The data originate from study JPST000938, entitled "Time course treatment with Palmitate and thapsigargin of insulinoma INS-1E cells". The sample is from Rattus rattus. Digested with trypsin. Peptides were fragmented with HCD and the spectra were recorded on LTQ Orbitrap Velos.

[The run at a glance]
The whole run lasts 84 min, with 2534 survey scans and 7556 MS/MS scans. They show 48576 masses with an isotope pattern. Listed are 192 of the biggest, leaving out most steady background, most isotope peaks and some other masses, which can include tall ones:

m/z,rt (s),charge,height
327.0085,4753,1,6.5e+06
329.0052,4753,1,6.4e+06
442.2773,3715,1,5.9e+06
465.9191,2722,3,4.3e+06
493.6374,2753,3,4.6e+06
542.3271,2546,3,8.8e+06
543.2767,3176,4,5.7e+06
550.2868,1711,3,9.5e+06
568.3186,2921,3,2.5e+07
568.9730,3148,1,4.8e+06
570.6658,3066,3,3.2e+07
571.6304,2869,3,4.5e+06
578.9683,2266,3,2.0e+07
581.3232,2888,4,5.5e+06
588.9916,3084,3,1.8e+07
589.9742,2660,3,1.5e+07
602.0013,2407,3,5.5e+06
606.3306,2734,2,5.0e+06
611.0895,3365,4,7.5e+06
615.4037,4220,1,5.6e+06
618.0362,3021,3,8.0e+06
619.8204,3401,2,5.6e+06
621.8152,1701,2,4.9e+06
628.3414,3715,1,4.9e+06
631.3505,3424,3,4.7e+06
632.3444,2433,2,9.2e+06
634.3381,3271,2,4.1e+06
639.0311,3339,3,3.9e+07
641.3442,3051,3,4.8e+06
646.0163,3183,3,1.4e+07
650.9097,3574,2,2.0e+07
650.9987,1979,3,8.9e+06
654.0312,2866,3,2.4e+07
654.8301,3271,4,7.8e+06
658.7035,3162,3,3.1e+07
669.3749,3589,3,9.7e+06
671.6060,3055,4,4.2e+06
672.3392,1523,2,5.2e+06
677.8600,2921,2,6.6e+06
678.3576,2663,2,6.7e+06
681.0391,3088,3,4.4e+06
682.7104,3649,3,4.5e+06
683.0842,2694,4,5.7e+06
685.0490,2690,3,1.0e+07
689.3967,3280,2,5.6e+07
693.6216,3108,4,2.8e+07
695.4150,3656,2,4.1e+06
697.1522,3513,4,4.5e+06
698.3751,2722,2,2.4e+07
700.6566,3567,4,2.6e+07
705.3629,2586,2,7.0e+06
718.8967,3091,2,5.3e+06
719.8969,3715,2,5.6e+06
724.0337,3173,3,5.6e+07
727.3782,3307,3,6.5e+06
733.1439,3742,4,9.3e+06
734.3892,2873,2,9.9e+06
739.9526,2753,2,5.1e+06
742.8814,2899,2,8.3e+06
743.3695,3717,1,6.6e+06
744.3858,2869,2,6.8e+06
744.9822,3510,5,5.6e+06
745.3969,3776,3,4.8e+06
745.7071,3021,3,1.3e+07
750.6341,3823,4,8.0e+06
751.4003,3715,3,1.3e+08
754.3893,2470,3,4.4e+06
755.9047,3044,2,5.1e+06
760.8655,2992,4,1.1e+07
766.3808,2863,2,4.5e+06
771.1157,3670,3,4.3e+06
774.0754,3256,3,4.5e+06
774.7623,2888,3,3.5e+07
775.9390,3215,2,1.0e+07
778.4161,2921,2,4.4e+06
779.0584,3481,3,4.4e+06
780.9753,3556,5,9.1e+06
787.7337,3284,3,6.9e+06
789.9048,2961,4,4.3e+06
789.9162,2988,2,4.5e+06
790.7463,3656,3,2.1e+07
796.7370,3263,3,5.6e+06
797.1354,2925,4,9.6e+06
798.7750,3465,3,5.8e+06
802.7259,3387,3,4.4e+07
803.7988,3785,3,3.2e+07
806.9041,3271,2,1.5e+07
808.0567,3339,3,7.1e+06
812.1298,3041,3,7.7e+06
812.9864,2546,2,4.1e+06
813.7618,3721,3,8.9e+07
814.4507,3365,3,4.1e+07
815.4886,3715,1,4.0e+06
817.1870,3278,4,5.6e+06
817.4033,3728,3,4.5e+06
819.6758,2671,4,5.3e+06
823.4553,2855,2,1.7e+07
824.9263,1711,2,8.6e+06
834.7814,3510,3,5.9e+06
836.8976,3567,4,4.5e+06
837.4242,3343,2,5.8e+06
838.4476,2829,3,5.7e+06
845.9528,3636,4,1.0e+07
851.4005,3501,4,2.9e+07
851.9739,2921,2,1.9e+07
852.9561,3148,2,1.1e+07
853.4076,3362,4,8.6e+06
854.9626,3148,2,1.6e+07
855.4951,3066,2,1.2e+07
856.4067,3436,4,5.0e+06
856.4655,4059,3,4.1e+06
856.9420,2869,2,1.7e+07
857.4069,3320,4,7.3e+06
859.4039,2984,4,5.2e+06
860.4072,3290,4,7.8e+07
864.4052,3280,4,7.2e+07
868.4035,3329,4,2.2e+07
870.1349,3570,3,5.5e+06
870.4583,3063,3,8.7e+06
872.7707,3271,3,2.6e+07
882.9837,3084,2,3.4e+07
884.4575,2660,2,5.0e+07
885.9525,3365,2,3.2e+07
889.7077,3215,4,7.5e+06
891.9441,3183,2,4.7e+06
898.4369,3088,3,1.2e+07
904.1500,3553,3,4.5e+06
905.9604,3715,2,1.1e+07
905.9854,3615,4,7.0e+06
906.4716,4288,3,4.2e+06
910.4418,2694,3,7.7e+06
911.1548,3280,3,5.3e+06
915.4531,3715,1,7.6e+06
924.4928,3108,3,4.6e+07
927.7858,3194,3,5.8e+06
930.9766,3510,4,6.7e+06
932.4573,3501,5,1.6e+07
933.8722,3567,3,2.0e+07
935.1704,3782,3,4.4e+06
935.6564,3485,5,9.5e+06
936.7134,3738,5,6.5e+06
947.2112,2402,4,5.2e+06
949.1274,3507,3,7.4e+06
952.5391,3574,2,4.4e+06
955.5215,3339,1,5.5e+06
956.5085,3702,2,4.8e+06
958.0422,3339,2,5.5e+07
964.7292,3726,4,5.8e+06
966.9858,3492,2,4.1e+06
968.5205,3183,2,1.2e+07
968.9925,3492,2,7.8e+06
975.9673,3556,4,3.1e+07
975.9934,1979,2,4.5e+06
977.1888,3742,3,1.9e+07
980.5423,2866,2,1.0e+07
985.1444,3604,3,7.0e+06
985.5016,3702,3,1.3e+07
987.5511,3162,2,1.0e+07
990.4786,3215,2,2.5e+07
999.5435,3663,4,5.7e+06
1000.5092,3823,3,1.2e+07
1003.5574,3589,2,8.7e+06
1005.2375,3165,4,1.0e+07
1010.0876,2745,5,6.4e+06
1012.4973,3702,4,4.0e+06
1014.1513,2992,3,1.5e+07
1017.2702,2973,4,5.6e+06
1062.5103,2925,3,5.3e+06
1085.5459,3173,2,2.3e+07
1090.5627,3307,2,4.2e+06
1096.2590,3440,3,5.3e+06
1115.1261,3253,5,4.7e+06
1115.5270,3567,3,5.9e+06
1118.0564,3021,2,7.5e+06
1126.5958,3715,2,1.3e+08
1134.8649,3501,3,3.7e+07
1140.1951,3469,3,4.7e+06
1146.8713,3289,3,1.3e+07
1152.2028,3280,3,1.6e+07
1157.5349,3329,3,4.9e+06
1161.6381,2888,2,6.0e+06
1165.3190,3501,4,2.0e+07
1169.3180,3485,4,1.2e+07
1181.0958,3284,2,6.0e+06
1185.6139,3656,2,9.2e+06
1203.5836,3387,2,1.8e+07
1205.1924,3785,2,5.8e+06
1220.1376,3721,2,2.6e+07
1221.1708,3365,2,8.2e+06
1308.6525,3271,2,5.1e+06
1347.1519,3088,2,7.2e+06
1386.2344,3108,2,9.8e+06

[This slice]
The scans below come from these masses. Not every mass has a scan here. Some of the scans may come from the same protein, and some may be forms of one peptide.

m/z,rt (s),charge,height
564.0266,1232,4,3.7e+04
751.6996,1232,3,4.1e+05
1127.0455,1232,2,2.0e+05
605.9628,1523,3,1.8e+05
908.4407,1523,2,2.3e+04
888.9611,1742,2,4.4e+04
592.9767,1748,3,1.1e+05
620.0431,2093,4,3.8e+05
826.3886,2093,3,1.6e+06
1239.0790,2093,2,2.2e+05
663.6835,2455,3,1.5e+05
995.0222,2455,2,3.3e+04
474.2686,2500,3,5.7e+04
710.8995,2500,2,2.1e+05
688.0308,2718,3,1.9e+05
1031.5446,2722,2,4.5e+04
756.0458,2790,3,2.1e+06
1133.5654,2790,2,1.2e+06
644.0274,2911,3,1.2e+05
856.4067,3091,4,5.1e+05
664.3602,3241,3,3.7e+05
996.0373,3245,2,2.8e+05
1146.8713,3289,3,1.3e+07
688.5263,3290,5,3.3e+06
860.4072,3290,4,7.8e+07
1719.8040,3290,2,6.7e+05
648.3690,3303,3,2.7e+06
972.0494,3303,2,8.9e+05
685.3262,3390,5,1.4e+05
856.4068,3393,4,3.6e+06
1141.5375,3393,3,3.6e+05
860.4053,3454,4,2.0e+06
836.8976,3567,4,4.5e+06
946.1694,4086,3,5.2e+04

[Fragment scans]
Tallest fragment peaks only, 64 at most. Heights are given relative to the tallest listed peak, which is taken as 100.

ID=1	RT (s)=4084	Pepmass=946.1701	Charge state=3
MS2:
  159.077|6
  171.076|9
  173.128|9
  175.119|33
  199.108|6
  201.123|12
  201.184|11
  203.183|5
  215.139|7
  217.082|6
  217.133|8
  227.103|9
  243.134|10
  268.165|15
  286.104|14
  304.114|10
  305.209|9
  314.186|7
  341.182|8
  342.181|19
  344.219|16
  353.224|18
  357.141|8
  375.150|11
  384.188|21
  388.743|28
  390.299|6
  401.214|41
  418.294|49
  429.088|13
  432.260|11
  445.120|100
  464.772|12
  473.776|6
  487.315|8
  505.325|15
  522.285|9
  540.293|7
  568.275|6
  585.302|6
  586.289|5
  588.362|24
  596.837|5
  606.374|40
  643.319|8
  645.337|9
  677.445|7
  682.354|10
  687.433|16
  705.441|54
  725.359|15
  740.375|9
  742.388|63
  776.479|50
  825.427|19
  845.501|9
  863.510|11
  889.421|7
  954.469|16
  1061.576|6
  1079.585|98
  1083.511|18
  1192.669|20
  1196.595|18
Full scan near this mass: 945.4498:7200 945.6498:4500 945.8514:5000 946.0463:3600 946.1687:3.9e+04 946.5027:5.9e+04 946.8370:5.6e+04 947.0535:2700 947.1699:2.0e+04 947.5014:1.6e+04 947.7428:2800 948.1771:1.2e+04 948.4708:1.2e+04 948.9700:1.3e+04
Fragment ions: 175.119 y1, 401.214 y3, 645.337 y5, 742.388 y6, 889.421 y7, 418.294 b1, 505.325 b2, 606.374 b3, 705.441 b4, 776.479 b5, 863.510 b6, 1079.585 b8, 1192.669 b9, 384.188 y3-NH3, 725.359 y6-NH3, 825.427 y7-CH4SO, 954.469 y8-CH4SO, 1083.511 y9-CH4SO, 1196.595 y10-CH4SO, 487.315 b2-H2O, 588.362 b3-H2O, 687.433 b4-H2O, 845.501 b6-H2O, 1061.576 b8-H2O, 390.299 a1, 677.445 a4, 159.077 int AS, 173.128 int TV-CO, 199.108 int PE-CO, 201.123 int TV, 215.139 int LE-CO, 217.082 int TD, 227.103 int PE, 243.134 int LE, 286.104 int STD-H2O, 304.114 int STD, 342.181 int PPF, 375.150 int ASTD, 568.275 int PPFPE, 305.209 cleaved tag
Peptide call: [iTRAQ8plex]-LSTVASTDILATVLEEM[Oxidation]PPFPER
Estimated confidence: 99%
From: AP-2 complex subunit alpha-2 (Ap2a2, P18484, Rattus norvegicus)

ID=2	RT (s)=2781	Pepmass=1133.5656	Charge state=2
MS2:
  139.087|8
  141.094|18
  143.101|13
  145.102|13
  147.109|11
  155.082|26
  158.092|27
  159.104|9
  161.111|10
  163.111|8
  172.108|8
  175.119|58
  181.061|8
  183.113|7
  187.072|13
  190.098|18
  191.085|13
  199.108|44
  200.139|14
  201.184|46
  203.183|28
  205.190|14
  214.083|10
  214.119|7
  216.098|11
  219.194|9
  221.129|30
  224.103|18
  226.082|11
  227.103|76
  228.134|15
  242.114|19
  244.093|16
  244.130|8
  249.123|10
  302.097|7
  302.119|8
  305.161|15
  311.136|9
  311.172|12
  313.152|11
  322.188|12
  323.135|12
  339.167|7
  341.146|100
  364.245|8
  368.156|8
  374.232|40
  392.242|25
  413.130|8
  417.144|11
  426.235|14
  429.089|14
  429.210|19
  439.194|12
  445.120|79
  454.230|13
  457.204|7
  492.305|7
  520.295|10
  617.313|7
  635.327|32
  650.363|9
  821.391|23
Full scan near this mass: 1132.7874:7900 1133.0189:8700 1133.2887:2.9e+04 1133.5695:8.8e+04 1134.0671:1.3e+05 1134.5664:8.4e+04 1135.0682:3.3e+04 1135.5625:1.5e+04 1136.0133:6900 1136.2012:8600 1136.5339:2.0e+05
Fragment ions: 175.119 y1, 322.188 y2, 650.363 y5, 392.242 b1, 520.295 b2, 635.327 b3, 821.391 b5, 158.092 y1-NH3, 305.161 y2-NH3, 617.313 b3-H2O, 364.245 a1, 492.305 a2
Peptide call: [iTRAQ8plex]-SQDADLPGSSGAPENLTFR
Estimated confidence: 90%
From: Afadin (Afdn, O35889, Rattus norvegicus)

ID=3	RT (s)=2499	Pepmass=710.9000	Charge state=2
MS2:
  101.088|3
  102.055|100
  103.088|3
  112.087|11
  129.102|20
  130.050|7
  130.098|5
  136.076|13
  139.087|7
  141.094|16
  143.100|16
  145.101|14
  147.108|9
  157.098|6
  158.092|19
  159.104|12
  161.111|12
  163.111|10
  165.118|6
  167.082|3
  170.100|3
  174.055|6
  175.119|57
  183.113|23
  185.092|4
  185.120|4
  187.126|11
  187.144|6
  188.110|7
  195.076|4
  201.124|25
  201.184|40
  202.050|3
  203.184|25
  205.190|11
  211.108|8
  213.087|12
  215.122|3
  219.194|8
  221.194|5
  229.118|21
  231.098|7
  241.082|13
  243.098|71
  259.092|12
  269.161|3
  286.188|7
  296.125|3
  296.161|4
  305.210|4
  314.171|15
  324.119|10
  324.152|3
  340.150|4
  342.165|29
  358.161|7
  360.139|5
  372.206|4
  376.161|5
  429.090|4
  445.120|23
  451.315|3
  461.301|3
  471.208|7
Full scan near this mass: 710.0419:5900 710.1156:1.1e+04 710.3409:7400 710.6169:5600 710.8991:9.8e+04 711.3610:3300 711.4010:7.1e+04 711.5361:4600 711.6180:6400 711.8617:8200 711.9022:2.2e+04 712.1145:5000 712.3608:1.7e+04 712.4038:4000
Fragment ions: 175.119 y1, 243.098 b2, 342.165 b3, 471.208 b4, 158.092 y1-NH3, 324.152 b3-H2O, 314.171 a3, 340.150 int EVE-H2O, 358.161 int EVE, 360.139 int EET, 102.055 imm E, 112.087 imm R-NH3, 305.210 cleaved tag
Peptide call: [Acetyl]-AEVEETLK[iTRAQ8plex]R
Estimated confidence: 99%
From: Dynein light chain roadblock-type 1 (Dynlrb1, P62628, Rattus norvegicus)

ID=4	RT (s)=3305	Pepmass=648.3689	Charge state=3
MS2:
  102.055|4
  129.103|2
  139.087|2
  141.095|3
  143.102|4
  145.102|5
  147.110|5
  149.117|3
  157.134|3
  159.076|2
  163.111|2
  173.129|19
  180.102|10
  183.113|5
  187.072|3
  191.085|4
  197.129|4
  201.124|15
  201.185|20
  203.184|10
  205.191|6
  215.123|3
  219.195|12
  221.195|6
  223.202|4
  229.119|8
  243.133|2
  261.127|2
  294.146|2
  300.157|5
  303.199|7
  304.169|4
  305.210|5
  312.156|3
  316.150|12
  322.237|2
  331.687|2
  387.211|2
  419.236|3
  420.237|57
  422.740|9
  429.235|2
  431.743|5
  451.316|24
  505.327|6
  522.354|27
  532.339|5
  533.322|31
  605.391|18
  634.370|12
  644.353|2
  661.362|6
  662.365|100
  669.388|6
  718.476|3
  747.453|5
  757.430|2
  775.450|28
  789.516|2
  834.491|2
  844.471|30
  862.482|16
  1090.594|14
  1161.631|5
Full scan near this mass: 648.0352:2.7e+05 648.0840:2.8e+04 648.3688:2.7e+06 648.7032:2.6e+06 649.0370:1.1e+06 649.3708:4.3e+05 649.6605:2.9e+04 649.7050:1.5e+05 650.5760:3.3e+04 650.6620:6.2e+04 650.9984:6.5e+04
Fragment ions: 451.316 y1, 522.354 y2, 669.388 y3, 420.237 b1, 533.322 b2, 662.365 b3, 775.450 b4, 862.482 b5, 1090.594 b7, 1161.631 b8, 605.391 y3-CH4SO, 718.476 y4-CH4SO, 789.516 y5-CH4SO, 644.353 b3-H2O, 757.430 b4-H2O, 844.471 b5-H2O, 505.327 a2, 634.370 a3, 747.453 a4, 834.491 a5, 159.076 int DA-CO, 173.129 int IS-CO, 183.113 int IS-H2O, 187.072 int DA, 201.124 int IS, 229.119 int ID, 243.133 int LE, 261.127 int LM[Oxidation], 300.157 int IDA, 316.150 int SID, 429.235 int ISID, 102.055 imm E, 305.210 cleaved tag
Peptide call: [iTRAQ8plex]-DLEISIDALM[Oxidation]AK[iTRAQ8plex]
Estimated confidence: 99%
From: Unconventional myosin-VI (Myo6, A0A8I6ACM8, Rattus norvegicus)

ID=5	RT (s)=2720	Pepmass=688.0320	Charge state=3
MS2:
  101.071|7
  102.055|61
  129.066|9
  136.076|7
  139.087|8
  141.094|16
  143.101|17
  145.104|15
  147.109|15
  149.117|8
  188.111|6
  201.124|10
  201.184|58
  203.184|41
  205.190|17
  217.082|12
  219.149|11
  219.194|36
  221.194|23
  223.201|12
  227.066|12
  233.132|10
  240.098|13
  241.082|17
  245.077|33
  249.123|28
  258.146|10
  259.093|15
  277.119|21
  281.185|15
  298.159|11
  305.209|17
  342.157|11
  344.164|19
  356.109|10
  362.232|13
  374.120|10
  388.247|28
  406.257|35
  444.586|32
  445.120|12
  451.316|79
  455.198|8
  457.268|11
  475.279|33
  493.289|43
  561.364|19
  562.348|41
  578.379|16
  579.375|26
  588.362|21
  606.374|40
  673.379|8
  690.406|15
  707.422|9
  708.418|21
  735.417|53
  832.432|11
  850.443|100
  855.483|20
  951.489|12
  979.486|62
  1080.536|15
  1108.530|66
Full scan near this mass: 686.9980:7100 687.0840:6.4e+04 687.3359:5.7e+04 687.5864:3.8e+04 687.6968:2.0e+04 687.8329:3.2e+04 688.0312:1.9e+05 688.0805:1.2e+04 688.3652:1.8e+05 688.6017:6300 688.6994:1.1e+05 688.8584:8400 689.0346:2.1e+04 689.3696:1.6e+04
Fragment ions: 451.316 y1, 579.375 y2, 708.418 y3, 855.483 y4, 406.257 b1, 493.289 b2, 606.374 b3, 735.417 b4, 850.443 b5, 979.486 b6, 1108.530 b7, 561.364 y2-H2O, 562.348 y2-NH3, 690.406 y3-H2O, 475.279 b2-H2O, 588.362 b3-H2O, 832.432 b5-H2O, 578.379 a3, 707.422 a4, 951.489 a6, 1080.536 a7, 201.124 int SL, 217.082 int ED-CO, 227.066 int ED-H2O, 241.082 int EE-H2O, 245.077 int ED, 249.123 int FE-CO, 259.093 int EE, 277.119 int FE, 356.109 int EDE-H2O, 374.120 int EDE, 101.071 imm Q, 102.055 imm E, 305.209 cleaved tag
Peptide call: [iTRAQ8plex]-TSLEDEEVFEQK[iTRAQ8plex]
Estimated confidence: 99%
From: Mitochondrial tRNA-specific 2-thiouridylase 1 (Trmu, B1WC37, Rattus norvegicus)

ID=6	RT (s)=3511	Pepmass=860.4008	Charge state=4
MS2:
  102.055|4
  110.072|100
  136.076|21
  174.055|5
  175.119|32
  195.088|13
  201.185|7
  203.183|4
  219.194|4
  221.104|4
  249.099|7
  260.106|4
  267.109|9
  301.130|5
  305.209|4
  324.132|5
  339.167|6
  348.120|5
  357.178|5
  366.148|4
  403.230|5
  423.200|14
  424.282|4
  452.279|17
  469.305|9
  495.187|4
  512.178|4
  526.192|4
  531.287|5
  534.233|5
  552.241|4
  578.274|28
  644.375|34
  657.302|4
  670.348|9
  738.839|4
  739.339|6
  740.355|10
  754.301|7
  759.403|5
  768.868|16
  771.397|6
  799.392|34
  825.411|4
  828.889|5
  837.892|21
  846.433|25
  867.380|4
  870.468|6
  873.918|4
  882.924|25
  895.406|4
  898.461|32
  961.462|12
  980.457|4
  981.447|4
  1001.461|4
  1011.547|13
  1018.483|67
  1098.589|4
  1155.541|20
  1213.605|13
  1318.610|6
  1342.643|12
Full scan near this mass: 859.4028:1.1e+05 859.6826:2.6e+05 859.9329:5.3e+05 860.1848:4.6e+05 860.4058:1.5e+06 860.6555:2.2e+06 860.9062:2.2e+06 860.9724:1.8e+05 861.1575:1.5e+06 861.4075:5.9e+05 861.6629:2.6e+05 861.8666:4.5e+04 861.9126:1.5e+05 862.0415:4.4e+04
Fragment ions: 175.119 y1, 403.230 y3, 531.287 y4, 644.375 y5, 759.403 y6, 846.433 y7, 961.462 y8, 1018.483 y9, 1155.541 y10, 578.274 y10 2+, 1318.610 y11, 738.839 y13 2+, 837.892 y15 2+, 895.406 y16 2+, 980.457 y18 2+, 452.279 b1, 670.348 b2, 799.392 b3, 898.461 b4, 1011.547 b5, 1098.589 b6, 1213.605 b7, 1342.643 b8, 740.355 b9 2+, 768.868 b10 2+, 825.411 b11 2+, 882.924 b12 2+, 1001.461 y9-NH3, 828.889 y15-H2O 2+, 873.918 b12-H2O 2+, 424.282 a1, 771.397 a3, 870.468 a4, 195.088 int HG, 249.099 int EH-H2O, 267.109 int EH, 301.130 int YH, 324.132 int EHG, 348.120 int W[Dioxidation]E, 357.178 int DLQ, 423.200 int HGID, 657.302 int PTGTYH, 102.055 imm E, 110.072 imm H, 136.076 imm Y, 305.209 cleaved tag, 739.339 y13 2+ iso1
Peptide call: [iTRAQ8plex]-FW[Dioxidation]EVISDEHGIDPTGTYHGDSDLQLDR
Estimated confidence: 90%
From: Tubulin beta-5 chain (Tubb5, P69897, Rattus norvegicus)

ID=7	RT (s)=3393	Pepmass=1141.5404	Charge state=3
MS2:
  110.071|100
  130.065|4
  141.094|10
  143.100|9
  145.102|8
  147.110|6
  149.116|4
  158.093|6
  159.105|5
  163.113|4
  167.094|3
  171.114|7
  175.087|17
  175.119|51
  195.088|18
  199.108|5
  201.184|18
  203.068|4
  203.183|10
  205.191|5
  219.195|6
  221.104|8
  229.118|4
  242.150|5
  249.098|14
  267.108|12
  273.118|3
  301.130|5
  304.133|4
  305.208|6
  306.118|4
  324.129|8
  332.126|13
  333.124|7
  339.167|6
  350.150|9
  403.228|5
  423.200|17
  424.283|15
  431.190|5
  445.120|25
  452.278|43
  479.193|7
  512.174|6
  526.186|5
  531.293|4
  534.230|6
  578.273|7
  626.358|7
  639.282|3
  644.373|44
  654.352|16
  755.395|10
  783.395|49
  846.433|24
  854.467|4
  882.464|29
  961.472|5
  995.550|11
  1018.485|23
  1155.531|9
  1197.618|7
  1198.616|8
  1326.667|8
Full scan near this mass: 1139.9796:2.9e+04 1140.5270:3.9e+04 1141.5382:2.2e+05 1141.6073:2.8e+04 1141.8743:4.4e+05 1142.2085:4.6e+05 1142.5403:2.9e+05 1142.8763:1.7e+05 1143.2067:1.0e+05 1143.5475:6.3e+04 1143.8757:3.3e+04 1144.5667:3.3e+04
Against scan 6, the neutral mass is about 15.97 Da lighter. The peaks in common include that scan's y3, y4, y5, y7, y8, y9, y10 and y10 2+. Moved by the same mass: scan 6's b5 to 995.550, b7 to 1197.618, b8 to 1326.667.
Fragment ions: 175.119 y1, 403.228 y3, 531.293 y4, 644.373 y5, 846.433 y7, 961.472 y8, 1018.485 y9, 1155.531 y10, 578.273 y10 2+, 452.278 b1, 654.352 b2, 783.395 b3, 882.464 b4, 995.550 b5, 1197.618 b7, 1326.667 b8, 158.093 y1-NH3, 273.118 y2-NH3, 424.283 a1, 626.358 a2, 755.395 a3, 854.467 a4, 167.094 int HG-CO, 171.114 int GI, 195.088 int HG, 199.108 int PT, 203.068 int SD, 229.118 int EV, 242.150 int LQ, 249.098 int EH-H2O, 267.108 int EH, 301.130 int YH, 304.133 int W[Oxidation]E-CO, 306.118 int EHG-H2O, 324.129 int EHG, 332.126 int W[Oxidation]E, 423.200 int HGID, 431.190 int W[Oxidation]EV, 110.071 imm H, 305.208 cleaved tag, 1198.616 b7 iso1
Peptide call: [iTRAQ8plex]-FW[Oxidation]EVISDEHGIDPTGTYHGDSDLQLDR
Estimated confidence: 90%
From: Tubulin beta-5 chain (Tubb5, P69897, Rattus norvegicus)

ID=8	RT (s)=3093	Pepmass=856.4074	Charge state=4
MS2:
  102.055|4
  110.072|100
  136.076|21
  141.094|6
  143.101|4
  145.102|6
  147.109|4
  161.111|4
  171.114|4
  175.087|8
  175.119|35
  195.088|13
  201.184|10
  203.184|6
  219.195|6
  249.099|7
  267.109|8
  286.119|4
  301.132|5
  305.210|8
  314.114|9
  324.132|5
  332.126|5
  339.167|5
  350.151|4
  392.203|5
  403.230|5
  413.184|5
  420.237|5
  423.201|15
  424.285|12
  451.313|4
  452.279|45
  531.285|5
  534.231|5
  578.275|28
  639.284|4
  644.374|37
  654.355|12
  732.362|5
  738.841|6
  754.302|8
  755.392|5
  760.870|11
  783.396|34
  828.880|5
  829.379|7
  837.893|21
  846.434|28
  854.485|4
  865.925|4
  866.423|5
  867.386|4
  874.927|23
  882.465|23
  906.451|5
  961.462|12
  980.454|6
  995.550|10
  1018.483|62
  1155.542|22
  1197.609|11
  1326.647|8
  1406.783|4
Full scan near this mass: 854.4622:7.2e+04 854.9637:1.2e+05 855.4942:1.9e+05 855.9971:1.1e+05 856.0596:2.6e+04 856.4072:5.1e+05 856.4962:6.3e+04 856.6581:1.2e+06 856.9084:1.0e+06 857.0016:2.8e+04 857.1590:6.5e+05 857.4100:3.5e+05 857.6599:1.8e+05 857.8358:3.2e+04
Same neutral mass as scan 7, in a different charge state, but 5 min earlier. The peaks in common include scan 7's y3, y4, y5, y7, y8, y9, y10 and y10 2+.
Fragment ions: 175.119 y1, 403.230 y3, 531.285 y4, 644.374 y5, 846.434 y7, 961.462 y8, 1018.483 y9, 1155.542 y10, 578.275 y10 2+, 738.841 y13 2+, 837.893 y15 2+, 980.454 y18 2+, 452.279 b1, 654.355 b2, 783.396 b3, 882.465 b4, 995.550 b5, 1197.609 b7, 1326.647 b8, 732.362 b9 2+, 760.870 b10 2+, 874.927 b12 2+, 828.880 y15-H2O 2+, 865.925 b12-H2O 2+, 424.285 a1, 171.114 int GI, 195.088 int HG, 249.099 int EH-H2O, 267.109 int EH, 301.132 int YH, 314.114 int W[Oxidation]E-H2O, 324.132 int EHG, 332.126 int W[Oxidation]E, 423.201 int HGID, 102.055 imm E, 110.072 imm H, 136.076 imm Y, 305.210 cleaved tag, 829.379 y15-H2O 2+ iso1, 866.423 b12-H2O 2+ iso1
Peptide call: [iTRAQ8plex]-FW[Oxidation]EVISDEHGIDPTGTYHGDSDLQLDR
Estimated confidence: 90%
From: Tubulin beta-5 chain (Tubb5, P69897, Rattus norvegicus)

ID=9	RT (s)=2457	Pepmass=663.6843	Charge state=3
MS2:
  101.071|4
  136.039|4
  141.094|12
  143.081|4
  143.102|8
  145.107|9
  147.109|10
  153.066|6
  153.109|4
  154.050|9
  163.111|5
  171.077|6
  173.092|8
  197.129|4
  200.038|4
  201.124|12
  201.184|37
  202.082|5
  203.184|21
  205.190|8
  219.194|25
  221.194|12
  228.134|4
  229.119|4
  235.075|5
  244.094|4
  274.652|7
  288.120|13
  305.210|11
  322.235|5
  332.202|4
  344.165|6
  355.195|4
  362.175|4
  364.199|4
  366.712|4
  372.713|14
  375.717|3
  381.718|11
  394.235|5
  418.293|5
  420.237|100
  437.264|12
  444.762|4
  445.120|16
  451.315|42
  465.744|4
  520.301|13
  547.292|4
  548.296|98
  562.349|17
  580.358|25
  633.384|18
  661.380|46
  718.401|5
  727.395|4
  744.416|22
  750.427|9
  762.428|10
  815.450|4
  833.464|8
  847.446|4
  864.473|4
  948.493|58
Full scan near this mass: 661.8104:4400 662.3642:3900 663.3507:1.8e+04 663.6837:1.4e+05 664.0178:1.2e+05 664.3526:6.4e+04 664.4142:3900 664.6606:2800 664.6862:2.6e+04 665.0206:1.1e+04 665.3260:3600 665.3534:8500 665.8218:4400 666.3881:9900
Fragment ions: 451.315 y1, 580.358 y2, 727.395 y3, 364.199 y3 2+, 420.237 b1, 548.296 b2, 661.380 b3, 762.428 b4, 833.464 b5, 948.493 b6, 562.349 y2-H2O, 332.202 y3-CH4SO 2+, 355.195 y3-H2O 2+, 750.427 y4-CH4SO, 864.473 y5-CH4SO, 744.416 b4-H2O, 815.450 b5-H2O, 520.301 a2, 633.384 a3, 173.092 int TA, 201.124 int DL-CO, 202.082 int NS, 228.134 int LN, 229.119 int DL, 235.075 int SM[Oxidation], 288.120 int TAD, 101.071 imm Q, 305.210 cleaved tag
Peptide call: [iTRAQ8plex]-DQLTADLNSM[Oxidation]EK[iTRAQ8plex]
Estimated confidence: 99%
From: Transforming, acidic coiled-coil containing protein 3, isoform CRA_a (Tacc3, A6IK54, Rattus norvegicus)

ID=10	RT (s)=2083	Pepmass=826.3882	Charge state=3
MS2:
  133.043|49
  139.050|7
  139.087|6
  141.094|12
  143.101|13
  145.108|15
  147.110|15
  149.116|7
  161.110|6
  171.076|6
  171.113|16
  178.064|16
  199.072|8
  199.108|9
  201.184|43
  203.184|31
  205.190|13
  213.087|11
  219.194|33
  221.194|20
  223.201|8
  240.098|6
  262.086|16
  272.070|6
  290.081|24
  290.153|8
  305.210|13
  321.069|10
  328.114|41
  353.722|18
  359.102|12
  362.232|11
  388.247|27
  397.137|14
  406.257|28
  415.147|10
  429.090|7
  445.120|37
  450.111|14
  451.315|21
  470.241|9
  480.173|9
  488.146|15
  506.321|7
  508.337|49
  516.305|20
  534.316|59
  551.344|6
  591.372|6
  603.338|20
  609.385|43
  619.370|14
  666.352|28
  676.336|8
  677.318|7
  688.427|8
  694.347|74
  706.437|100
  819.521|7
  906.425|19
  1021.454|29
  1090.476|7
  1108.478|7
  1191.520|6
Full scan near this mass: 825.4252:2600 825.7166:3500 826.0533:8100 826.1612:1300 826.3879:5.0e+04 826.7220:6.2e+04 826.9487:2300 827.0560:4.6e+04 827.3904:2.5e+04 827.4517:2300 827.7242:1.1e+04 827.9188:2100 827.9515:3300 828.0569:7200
Fragment ions: 451.315 y1, 508.337 y2, 609.385 y3, 706.437 y4, 353.722 y4 2+, 819.521 y5, 406.257 b1, 534.316 b2, 694.347 b3, 906.425 b5, 1021.454 b6, 1108.478 b7, 591.372 y3-H2O, 688.427 y4-H2O, 516.305 b2-H2O, 676.336 b3-H2O, 677.318 b3-NH3, 1090.476 b7-H2O, 1191.520 b8-H2O, 506.321 a2, 666.352 a3, 171.113 int PT-CO, 199.108 int PT, 213.087 int PD, 262.086 int TC[Carbamidomethyl], 272.070 int C[Carbamidomethyl]E-H2O, 290.081 int C[Carbamidomethyl]E, 321.069 int C[Carbamidomethyl]C[Carbamidomethyl], 328.114 int PDD, 415.147 int PDDS, 450.111 int C[Carbamidomethyl]C[Carbamidomethyl]E, 488.146 int C[Carbamidomethyl]PDD, 133.043 imm C(cam), 305.210 cleaved tag
Peptide call: [iTRAQ8plex]-TQC[Carbamidomethyl]PDDSTC[Carbamidomethyl]C[Carbamidomethyl]ELPTGK[iTRAQ8plex]
Estimated confidence: 99%
From: Progranulin (Grn, P23785, Rattus norvegicus)

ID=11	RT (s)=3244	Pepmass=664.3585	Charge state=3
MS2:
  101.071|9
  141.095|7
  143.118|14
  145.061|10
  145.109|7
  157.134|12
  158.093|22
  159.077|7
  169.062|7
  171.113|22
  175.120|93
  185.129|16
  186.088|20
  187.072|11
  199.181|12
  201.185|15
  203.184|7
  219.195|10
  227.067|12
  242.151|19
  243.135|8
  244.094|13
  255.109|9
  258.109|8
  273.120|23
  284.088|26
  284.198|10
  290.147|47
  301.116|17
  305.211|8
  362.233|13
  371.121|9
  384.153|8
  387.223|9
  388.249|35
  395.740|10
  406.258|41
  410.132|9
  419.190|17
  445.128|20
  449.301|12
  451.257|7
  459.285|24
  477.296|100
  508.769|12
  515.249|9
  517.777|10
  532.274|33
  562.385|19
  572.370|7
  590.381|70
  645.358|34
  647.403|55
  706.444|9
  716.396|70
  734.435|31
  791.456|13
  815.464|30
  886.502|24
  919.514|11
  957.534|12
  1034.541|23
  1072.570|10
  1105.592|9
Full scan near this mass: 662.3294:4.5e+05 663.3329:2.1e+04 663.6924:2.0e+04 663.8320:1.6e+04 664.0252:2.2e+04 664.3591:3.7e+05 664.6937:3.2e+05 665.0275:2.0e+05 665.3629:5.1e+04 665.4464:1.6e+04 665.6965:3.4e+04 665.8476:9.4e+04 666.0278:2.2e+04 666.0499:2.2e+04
Fragment ions: 175.120 y1, 290.147 y2, 419.190 y3, 532.274 y4, 645.358 y5, 716.396 y6, 815.464 y7, 886.502 y8, 957.534 y9, 1072.570 y10, 406.258 b1, 477.296 b2, 590.381 b3, 647.403 b4, 734.435 b5, 791.456 b6, 919.514 b7, 1034.541 b8, 1105.592 b9, 158.093 y1-NH3, 273.120 y2-NH3, 515.249 y4-NH3, 459.285 b2-H2O, 572.370 b3-H2O, 449.301 a2, 562.385 a3, 706.444 a5, 143.118 int LG-CO, 145.061 int GS, 157.134 int AL-CO, 159.077 int DA-CO, 171.113 int LG, 185.129 int AL, 186.088 int GQ, 187.072 int DA, 242.151 int ALG, 243.135 int LE, 244.094 int QD, 258.109 int DAA, 284.198 int VAL, 301.116 int GQD, 101.071 imm Q, 305.211 cleaved tag
Peptide call: [iTRAQ8plex]-TALGSGQDAAVALLEDR
Estimated confidence: 99%
From: Proteasome subunit beta type-10 (Psmb10, Q4KM35, Rattus norvegicus)

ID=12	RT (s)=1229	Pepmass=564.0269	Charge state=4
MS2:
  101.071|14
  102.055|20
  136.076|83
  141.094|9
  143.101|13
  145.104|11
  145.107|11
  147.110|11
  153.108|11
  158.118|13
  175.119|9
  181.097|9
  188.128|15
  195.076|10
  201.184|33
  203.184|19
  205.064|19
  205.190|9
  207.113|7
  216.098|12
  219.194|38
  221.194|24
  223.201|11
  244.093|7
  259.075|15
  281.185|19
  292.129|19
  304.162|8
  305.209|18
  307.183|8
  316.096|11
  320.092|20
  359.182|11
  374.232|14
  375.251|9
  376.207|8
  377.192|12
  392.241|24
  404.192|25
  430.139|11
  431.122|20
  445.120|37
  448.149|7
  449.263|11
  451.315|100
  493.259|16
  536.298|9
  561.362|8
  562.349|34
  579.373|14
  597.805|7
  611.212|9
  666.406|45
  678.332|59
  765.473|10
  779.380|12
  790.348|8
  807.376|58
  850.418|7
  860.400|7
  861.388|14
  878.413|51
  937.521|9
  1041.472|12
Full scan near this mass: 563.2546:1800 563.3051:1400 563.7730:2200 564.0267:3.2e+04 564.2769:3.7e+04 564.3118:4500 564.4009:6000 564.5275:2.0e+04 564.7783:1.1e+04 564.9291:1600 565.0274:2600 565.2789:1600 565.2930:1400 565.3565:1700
Fragment ions: 451.315 y1, 579.373 y2, 666.406 y3, 765.473 y4, 937.521 y6, 392.241 b1, 449.263 b2, 678.332 b4, 807.376 b5, 878.413 b6, 1041.472 b7, 561.362 y2-H2O, 562.349 y2-NH3, 374.232 y4-H2O 2+, 597.805 y8-H2O 2+, 779.380 y11-H2O 2+, 790.348 b5-NH3, 860.400 b6-H2O, 861.388 b6-NH3, 536.298 a3, 850.418 a6, 205.064 int M[Oxidation]G, 216.098 int SQ, 244.093 int NE, 292.129 int YQ, 320.092 int M[Oxidation]GD, 448.149 int QM[Oxidation]GD, 101.071 imm Q, 102.055 imm E, 136.076 imm Y, 305.209 cleaved tag
Peptide call: [iTRAQ8plex]-SGDNEAYQM[Oxidation]GDVSQK[iTRAQ8plex]
Estimated confidence: 99%
From: Single-stranded DNA-binding protein, mitochondrial (Ssbp1, P28042, Rattus norvegicus)

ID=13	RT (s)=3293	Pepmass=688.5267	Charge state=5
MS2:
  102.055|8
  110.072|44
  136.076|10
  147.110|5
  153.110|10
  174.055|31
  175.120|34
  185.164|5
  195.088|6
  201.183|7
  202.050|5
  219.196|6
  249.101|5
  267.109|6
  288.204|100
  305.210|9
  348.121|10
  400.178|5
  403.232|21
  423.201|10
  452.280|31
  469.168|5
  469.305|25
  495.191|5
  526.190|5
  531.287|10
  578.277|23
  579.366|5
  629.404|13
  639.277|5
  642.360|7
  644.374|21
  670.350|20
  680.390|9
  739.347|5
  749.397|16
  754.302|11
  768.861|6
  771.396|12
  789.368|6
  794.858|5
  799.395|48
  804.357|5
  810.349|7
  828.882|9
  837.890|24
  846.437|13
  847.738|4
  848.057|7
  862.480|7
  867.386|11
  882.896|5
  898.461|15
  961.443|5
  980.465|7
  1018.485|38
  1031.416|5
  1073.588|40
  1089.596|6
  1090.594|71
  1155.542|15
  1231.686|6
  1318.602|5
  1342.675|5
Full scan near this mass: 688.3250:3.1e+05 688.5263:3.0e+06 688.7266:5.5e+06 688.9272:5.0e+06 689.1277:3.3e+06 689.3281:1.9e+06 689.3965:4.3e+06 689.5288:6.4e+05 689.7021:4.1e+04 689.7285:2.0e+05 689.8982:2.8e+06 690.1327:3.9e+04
Same neutral mass as scan 6, in a different charge state, but 4 min earlier. Shared peaks include that scan's y7, y8, y9, y10, y10 2+, y11, y15 2+ and y18 2+.
Fragment ions: 175.120 y1, 403.232 y3, 531.287 y4, 644.374 y5, 846.437 y7, 961.443 y8, 1018.485 y9, 1155.542 y10, 578.277 y10 2+, 1318.602 y11, 789.368 y14 2+, 837.890 y15 2+, 980.465 y18 2+, 847.738 y23 3+, 452.280 b1, 670.350 b2, 799.395 b3, 898.461 b4, 1342.675 b8, 768.861 b10 2+, 828.882 y15-H2O 2+, 642.360 a2, 771.396 a3, 195.088 int HG, 249.101 int EH-H2O, 267.109 int EH, 348.121 int W[Dioxidation]E, 423.201 int HGID, 469.168 int SDEH, 102.055 imm E, 110.072 imm H, 136.076 imm Y, 305.210 cleaved tag
Peptide call: [iTRAQ8plex]-FW[Dioxidation]EVISDEHGIDPTGTYHGDSDLQLDR
Estimated confidence: 90%
From: Tubulin beta-5 chain (Tubb5, P69897, Rattus norvegicus)

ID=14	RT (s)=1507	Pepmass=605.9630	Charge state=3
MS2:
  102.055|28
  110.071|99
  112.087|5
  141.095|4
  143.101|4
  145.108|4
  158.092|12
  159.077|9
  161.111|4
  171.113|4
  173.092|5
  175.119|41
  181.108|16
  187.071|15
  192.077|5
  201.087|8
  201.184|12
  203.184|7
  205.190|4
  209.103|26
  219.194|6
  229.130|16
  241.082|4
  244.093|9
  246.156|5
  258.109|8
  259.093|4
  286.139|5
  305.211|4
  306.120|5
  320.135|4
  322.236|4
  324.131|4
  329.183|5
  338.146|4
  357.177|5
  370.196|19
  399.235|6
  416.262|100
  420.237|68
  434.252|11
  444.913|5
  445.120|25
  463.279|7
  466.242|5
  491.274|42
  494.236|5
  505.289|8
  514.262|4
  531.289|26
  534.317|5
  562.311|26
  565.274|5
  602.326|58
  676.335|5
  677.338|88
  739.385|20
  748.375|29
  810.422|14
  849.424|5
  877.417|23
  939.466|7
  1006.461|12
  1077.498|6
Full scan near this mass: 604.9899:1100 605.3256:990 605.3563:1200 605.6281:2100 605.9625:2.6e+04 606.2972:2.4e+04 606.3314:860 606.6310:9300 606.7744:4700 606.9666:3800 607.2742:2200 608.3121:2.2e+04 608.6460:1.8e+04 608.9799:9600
Fragment ions: 175.119 y1, 246.156 y2, 416.262 y4, 531.289 y5, 602.326 y6, 739.385 y7, 370.196 y7 2+, 810.422 y8, 939.466 y9, 420.237 b1, 491.274 b2, 562.311 b3, 677.338 b4, 748.375 b5, 877.417 b6, 1006.461 b7, 1077.498 b8, 158.092 y1-NH3, 229.130 y2-NH3, 399.235 y4-NH3, 514.262 y5-NH3, 463.279 a2, 534.317 a3, 849.424 a6, 159.077 int AD-CO, 171.113 int GL, 173.092 int AE-CO, 181.108 int AH-CO, 187.071 int AD, 201.087 int AE, 209.103 int AH, 241.082 int EE-H2O, 244.093 int ADG, 258.109 int AAD, 259.093 int EE, 286.139 int DGL, 320.135 int EAH-H2O, 324.131 int HAD, 338.146 int EAH, 357.177 int ADGL, 102.055 imm E, 110.071 imm H, 112.087 imm R-NH3, 305.211 cleaved tag
Peptide call: [iTRAQ8plex]-DAADAEEAHADGLAR
Estimated confidence: 99%
From: RING-type E3 ubiquitin transferase (Pja1, A0A8I6AEG5, Rattus norvegicus)

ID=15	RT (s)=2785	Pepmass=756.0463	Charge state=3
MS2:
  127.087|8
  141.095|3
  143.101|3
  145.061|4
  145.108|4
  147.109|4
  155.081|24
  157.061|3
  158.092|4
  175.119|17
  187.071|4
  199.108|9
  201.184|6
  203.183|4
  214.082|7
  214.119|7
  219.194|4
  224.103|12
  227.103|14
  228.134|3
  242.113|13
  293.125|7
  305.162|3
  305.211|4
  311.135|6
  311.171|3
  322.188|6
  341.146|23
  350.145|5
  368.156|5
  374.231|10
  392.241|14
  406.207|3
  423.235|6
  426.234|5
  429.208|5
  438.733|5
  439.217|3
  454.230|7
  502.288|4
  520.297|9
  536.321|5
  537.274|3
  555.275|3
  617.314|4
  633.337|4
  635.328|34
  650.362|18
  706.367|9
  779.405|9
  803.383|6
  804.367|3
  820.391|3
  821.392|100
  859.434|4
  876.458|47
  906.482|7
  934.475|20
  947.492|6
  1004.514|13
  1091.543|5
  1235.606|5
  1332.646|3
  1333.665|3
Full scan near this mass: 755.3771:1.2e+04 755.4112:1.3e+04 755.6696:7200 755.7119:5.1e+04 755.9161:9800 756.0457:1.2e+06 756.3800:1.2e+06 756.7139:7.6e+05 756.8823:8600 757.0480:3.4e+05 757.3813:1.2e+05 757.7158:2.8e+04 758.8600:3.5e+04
Same neutral mass as scan 2, at another charge and at about the same time. Shared peaks include that scan's b1, b2, b3, b5, y1, y2 and y5.
Fragment ions: 175.119 y1, 322.188 y2, 423.235 y3, 536.321 y4, 650.362 y5, 779.405 y6, 876.458 y7, 438.733 y7 2+, 947.492 y8, 1004.514 y9, 1091.543 y10, 1235.606 y12, 1332.646 y13, 392.241 b1, 520.297 b2, 635.328 b3, 706.367 b4, 821.392 b5, 934.475 b6, 158.092 y1-NH3, 305.162 y2-NH3, 406.207 y3-NH3, 633.337 y5-NH3, 859.434 y7-NH3, 537.274 y10-H2O 2+, 502.288 b2-H2O, 617.314 b3-H2O, 803.383 b5-H2O, 804.367 b5-NH3, 906.482 a6, 127.087 int PG-CO, 145.061 int GS, 155.081 int PG, 187.071 int DA, 199.108 int PE-CO, 224.103 int PGS-H2O, 227.103 int PE, 228.134 int NL, 242.113 int PGS, 341.146 int PEN, 454.230 int PENL, 555.275 int PENLT, 305.211 cleaved tag, 1333.665 y13 iso1
Peptide call: [iTRAQ8plex]-SQDADLPGSSGAPENLTFR
Estimated confidence: 99%
From: Afadin (Afdn, O35889, Rattus norvegicus)

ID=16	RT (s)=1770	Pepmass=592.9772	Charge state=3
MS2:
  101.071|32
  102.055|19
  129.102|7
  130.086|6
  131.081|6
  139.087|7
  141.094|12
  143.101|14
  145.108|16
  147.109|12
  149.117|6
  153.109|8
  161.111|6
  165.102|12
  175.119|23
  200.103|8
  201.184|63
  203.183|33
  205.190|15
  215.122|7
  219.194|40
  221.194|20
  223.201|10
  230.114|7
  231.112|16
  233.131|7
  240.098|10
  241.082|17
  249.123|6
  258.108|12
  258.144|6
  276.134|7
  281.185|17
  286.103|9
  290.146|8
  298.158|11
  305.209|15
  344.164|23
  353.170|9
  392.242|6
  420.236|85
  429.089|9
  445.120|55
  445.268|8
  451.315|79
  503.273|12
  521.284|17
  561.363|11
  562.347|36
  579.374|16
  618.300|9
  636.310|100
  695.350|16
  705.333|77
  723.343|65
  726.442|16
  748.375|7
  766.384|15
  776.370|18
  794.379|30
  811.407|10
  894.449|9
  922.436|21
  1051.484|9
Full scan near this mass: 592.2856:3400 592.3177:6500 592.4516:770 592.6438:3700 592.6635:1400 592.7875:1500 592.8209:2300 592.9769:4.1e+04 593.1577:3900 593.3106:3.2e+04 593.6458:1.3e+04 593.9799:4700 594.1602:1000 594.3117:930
Fragment ions: 451.315 y1, 579.374 y2, 726.442 y3, 420.236 b1, 521.284 b2, 636.310 b3, 723.343 b4, 794.379 b5, 922.436 b6, 1051.484 b7, 561.363 y2-H2O, 562.347 y2-NH3, 503.273 b2-H2O, 618.300 b3-H2O, 705.333 b4-H2O, 776.370 b5-H2O, 392.242 a1, 695.350 a4, 766.384 a5, 894.449 a6, 200.103 int AQ, 230.114 int QE-CO, 240.098 int QE-H2O, 258.108 int QE, 276.134 int FQ, 101.071 imm Q, 102.055 imm E, 305.209 cleaved tag
Peptide call: [iTRAQ8plex]-DTDSAQEFQK[iTRAQ8plex]
Estimated confidence: 99%
From: Pyridine nucleotide-disulfide oxidoreductase domain-containing protein 1 (Pyroxd1, Q68FS6, Rattus norvegicus)

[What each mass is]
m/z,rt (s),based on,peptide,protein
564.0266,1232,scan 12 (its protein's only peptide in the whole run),[iTRAQ8plex]-SGDNEAYQM[Oxidation]GDVSQK[iTRAQ8plex],Ssbp1 (rests on one peptide)
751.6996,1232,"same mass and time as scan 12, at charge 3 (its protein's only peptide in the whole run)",[iTRAQ8plex]-SGDNEAYQM[Oxidation]GDVSQK[iTRAQ8plex],Ssbp1 (rests on one peptide)
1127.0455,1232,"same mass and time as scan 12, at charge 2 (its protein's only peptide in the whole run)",[iTRAQ8plex]-SGDNEAYQM[Oxidation]GDVSQK[iTRAQ8plex],Ssbp1 (rests on one peptide)
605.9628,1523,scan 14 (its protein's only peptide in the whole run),[iTRAQ8plex]-DAADAEEAHADGLAR,Pja1 (rests on one peptide)
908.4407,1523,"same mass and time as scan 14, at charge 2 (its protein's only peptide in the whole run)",[iTRAQ8plex]-DAADAEEAHADGLAR,Pja1 (rests on one peptide)
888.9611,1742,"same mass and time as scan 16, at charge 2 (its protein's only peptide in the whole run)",[iTRAQ8plex]-DTDSAQEFQK[iTRAQ8plex],Pyroxd1 (rests on one peptide)
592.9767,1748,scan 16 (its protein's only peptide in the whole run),[iTRAQ8plex]-DTDSAQEFQK[iTRAQ8plex],Pyroxd1 (rests on one peptide)
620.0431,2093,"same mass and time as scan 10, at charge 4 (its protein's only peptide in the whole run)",[iTRAQ8plex]-TQC[Carbamidomethyl]PDDSTC[Carbamidomethyl]C[Carbamidomethyl]ELPTGK[iTRAQ8plex],Grn (rests on one peptide)
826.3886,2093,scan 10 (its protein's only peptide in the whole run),[iTRAQ8plex]-TQC[Carbamidomethyl]PDDSTC[Carbamidomethyl]C[Carbamidomethyl]ELPTGK[iTRAQ8plex],Grn (rests on one peptide)
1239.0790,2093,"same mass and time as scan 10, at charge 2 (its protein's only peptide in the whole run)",[iTRAQ8plex]-TQC[Carbamidomethyl]PDDSTC[Carbamidomethyl]C[Carbamidomethyl]ELPTGK[iTRAQ8plex],Grn (rests on one peptide)
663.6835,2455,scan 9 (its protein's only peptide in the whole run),[iTRAQ8plex]-DQLTADLNSM[Oxidation]EK[iTRAQ8plex],Tacc3 (rests on one peptide)
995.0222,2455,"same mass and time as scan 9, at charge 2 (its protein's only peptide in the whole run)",[iTRAQ8plex]-DQLTADLNSM[Oxidation]EK[iTRAQ8plex],Tacc3 (rests on one peptide)
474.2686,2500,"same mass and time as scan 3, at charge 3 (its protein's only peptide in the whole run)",[Acetyl]-AEVEETLK[iTRAQ8plex]R,Dynlrb1 (rests on one peptide)
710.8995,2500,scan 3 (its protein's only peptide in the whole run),[Acetyl]-AEVEETLK[iTRAQ8plex]R,Dynlrb1 (rests on one peptide)
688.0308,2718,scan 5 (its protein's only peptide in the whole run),[iTRAQ8plex]-TSLEDEEVFEQK[iTRAQ8plex],Trmu (rests on one peptide)
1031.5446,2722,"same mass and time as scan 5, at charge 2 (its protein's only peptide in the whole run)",[iTRAQ8plex]-TSLEDEEVFEQK[iTRAQ8plex],Trmu (rests on one peptide)
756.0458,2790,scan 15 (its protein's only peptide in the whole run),[iTRAQ8plex]-SQDADLPGSSGAPENLTFR,Afdn (rests on one peptide)
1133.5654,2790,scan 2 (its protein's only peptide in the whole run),[iTRAQ8plex]-SQDADLPGSSGAPENLTFR,Afdn (rests on one peptide)
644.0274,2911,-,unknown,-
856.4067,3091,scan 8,[iTRAQ8plex]-FW[Oxidation]EVISDEHGIDPTGTYHGDSDLQLDR,Tubb5
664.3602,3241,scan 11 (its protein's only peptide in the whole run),[iTRAQ8plex]-TALGSGQDAAVALLEDR,Psmb10 (rests on one peptide)
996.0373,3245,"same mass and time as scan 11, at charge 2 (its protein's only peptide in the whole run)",[iTRAQ8plex]-TALGSGQDAAVALLEDR,Psmb10 (rests on one peptide)
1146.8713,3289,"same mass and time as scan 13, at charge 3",[iTRAQ8plex]-FW[Dioxidation]EVISDEHGIDPTGTYHGDSDLQLDR,Tubb5
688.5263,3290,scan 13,[iTRAQ8plex]-FW[Dioxidation]EVISDEHGIDPTGTYHGDSDLQLDR,Tubb5
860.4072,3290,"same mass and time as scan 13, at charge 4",[iTRAQ8plex]-FW[Dioxidation]EVISDEHGIDPTGTYHGDSDLQLDR,Tubb5
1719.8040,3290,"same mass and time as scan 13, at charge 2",[iTRAQ8plex]-FW[Dioxidation]EVISDEHGIDPTGTYHGDSDLQLDR,Tubb5
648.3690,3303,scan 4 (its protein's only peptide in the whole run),[iTRAQ8plex]-DLEISIDALM[Oxidation]AK[iTRAQ8plex],Myo6 (rests on one peptide)
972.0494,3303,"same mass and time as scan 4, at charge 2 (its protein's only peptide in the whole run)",[iTRAQ8plex]-DLEISIDALM[Oxidation]AK[iTRAQ8plex],Myo6 (rests on one peptide)
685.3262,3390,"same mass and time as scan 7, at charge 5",[iTRAQ8plex]-FW[Oxidation]EVISDEHGIDPTGTYHGDSDLQLDR,Tubb5
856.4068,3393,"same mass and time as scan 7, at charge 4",[iTRAQ8plex]-FW[Oxidation]EVISDEHGIDPTGTYHGDSDLQLDR,Tubb5
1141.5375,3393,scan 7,[iTRAQ8plex]-FW[Oxidation]EVISDEHGIDPTGTYHGDSDLQLDR,Tubb5
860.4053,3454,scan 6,[iTRAQ8plex]-FW[Dioxidation]EVISDEHGIDPTGTYHGDSDLQLDR,Tubb5
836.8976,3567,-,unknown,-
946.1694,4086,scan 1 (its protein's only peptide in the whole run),[iTRAQ8plex]-LSTVASTDILATVLEEM[Oxidation]PPFPER,Ap2a2 (rests on one peptide)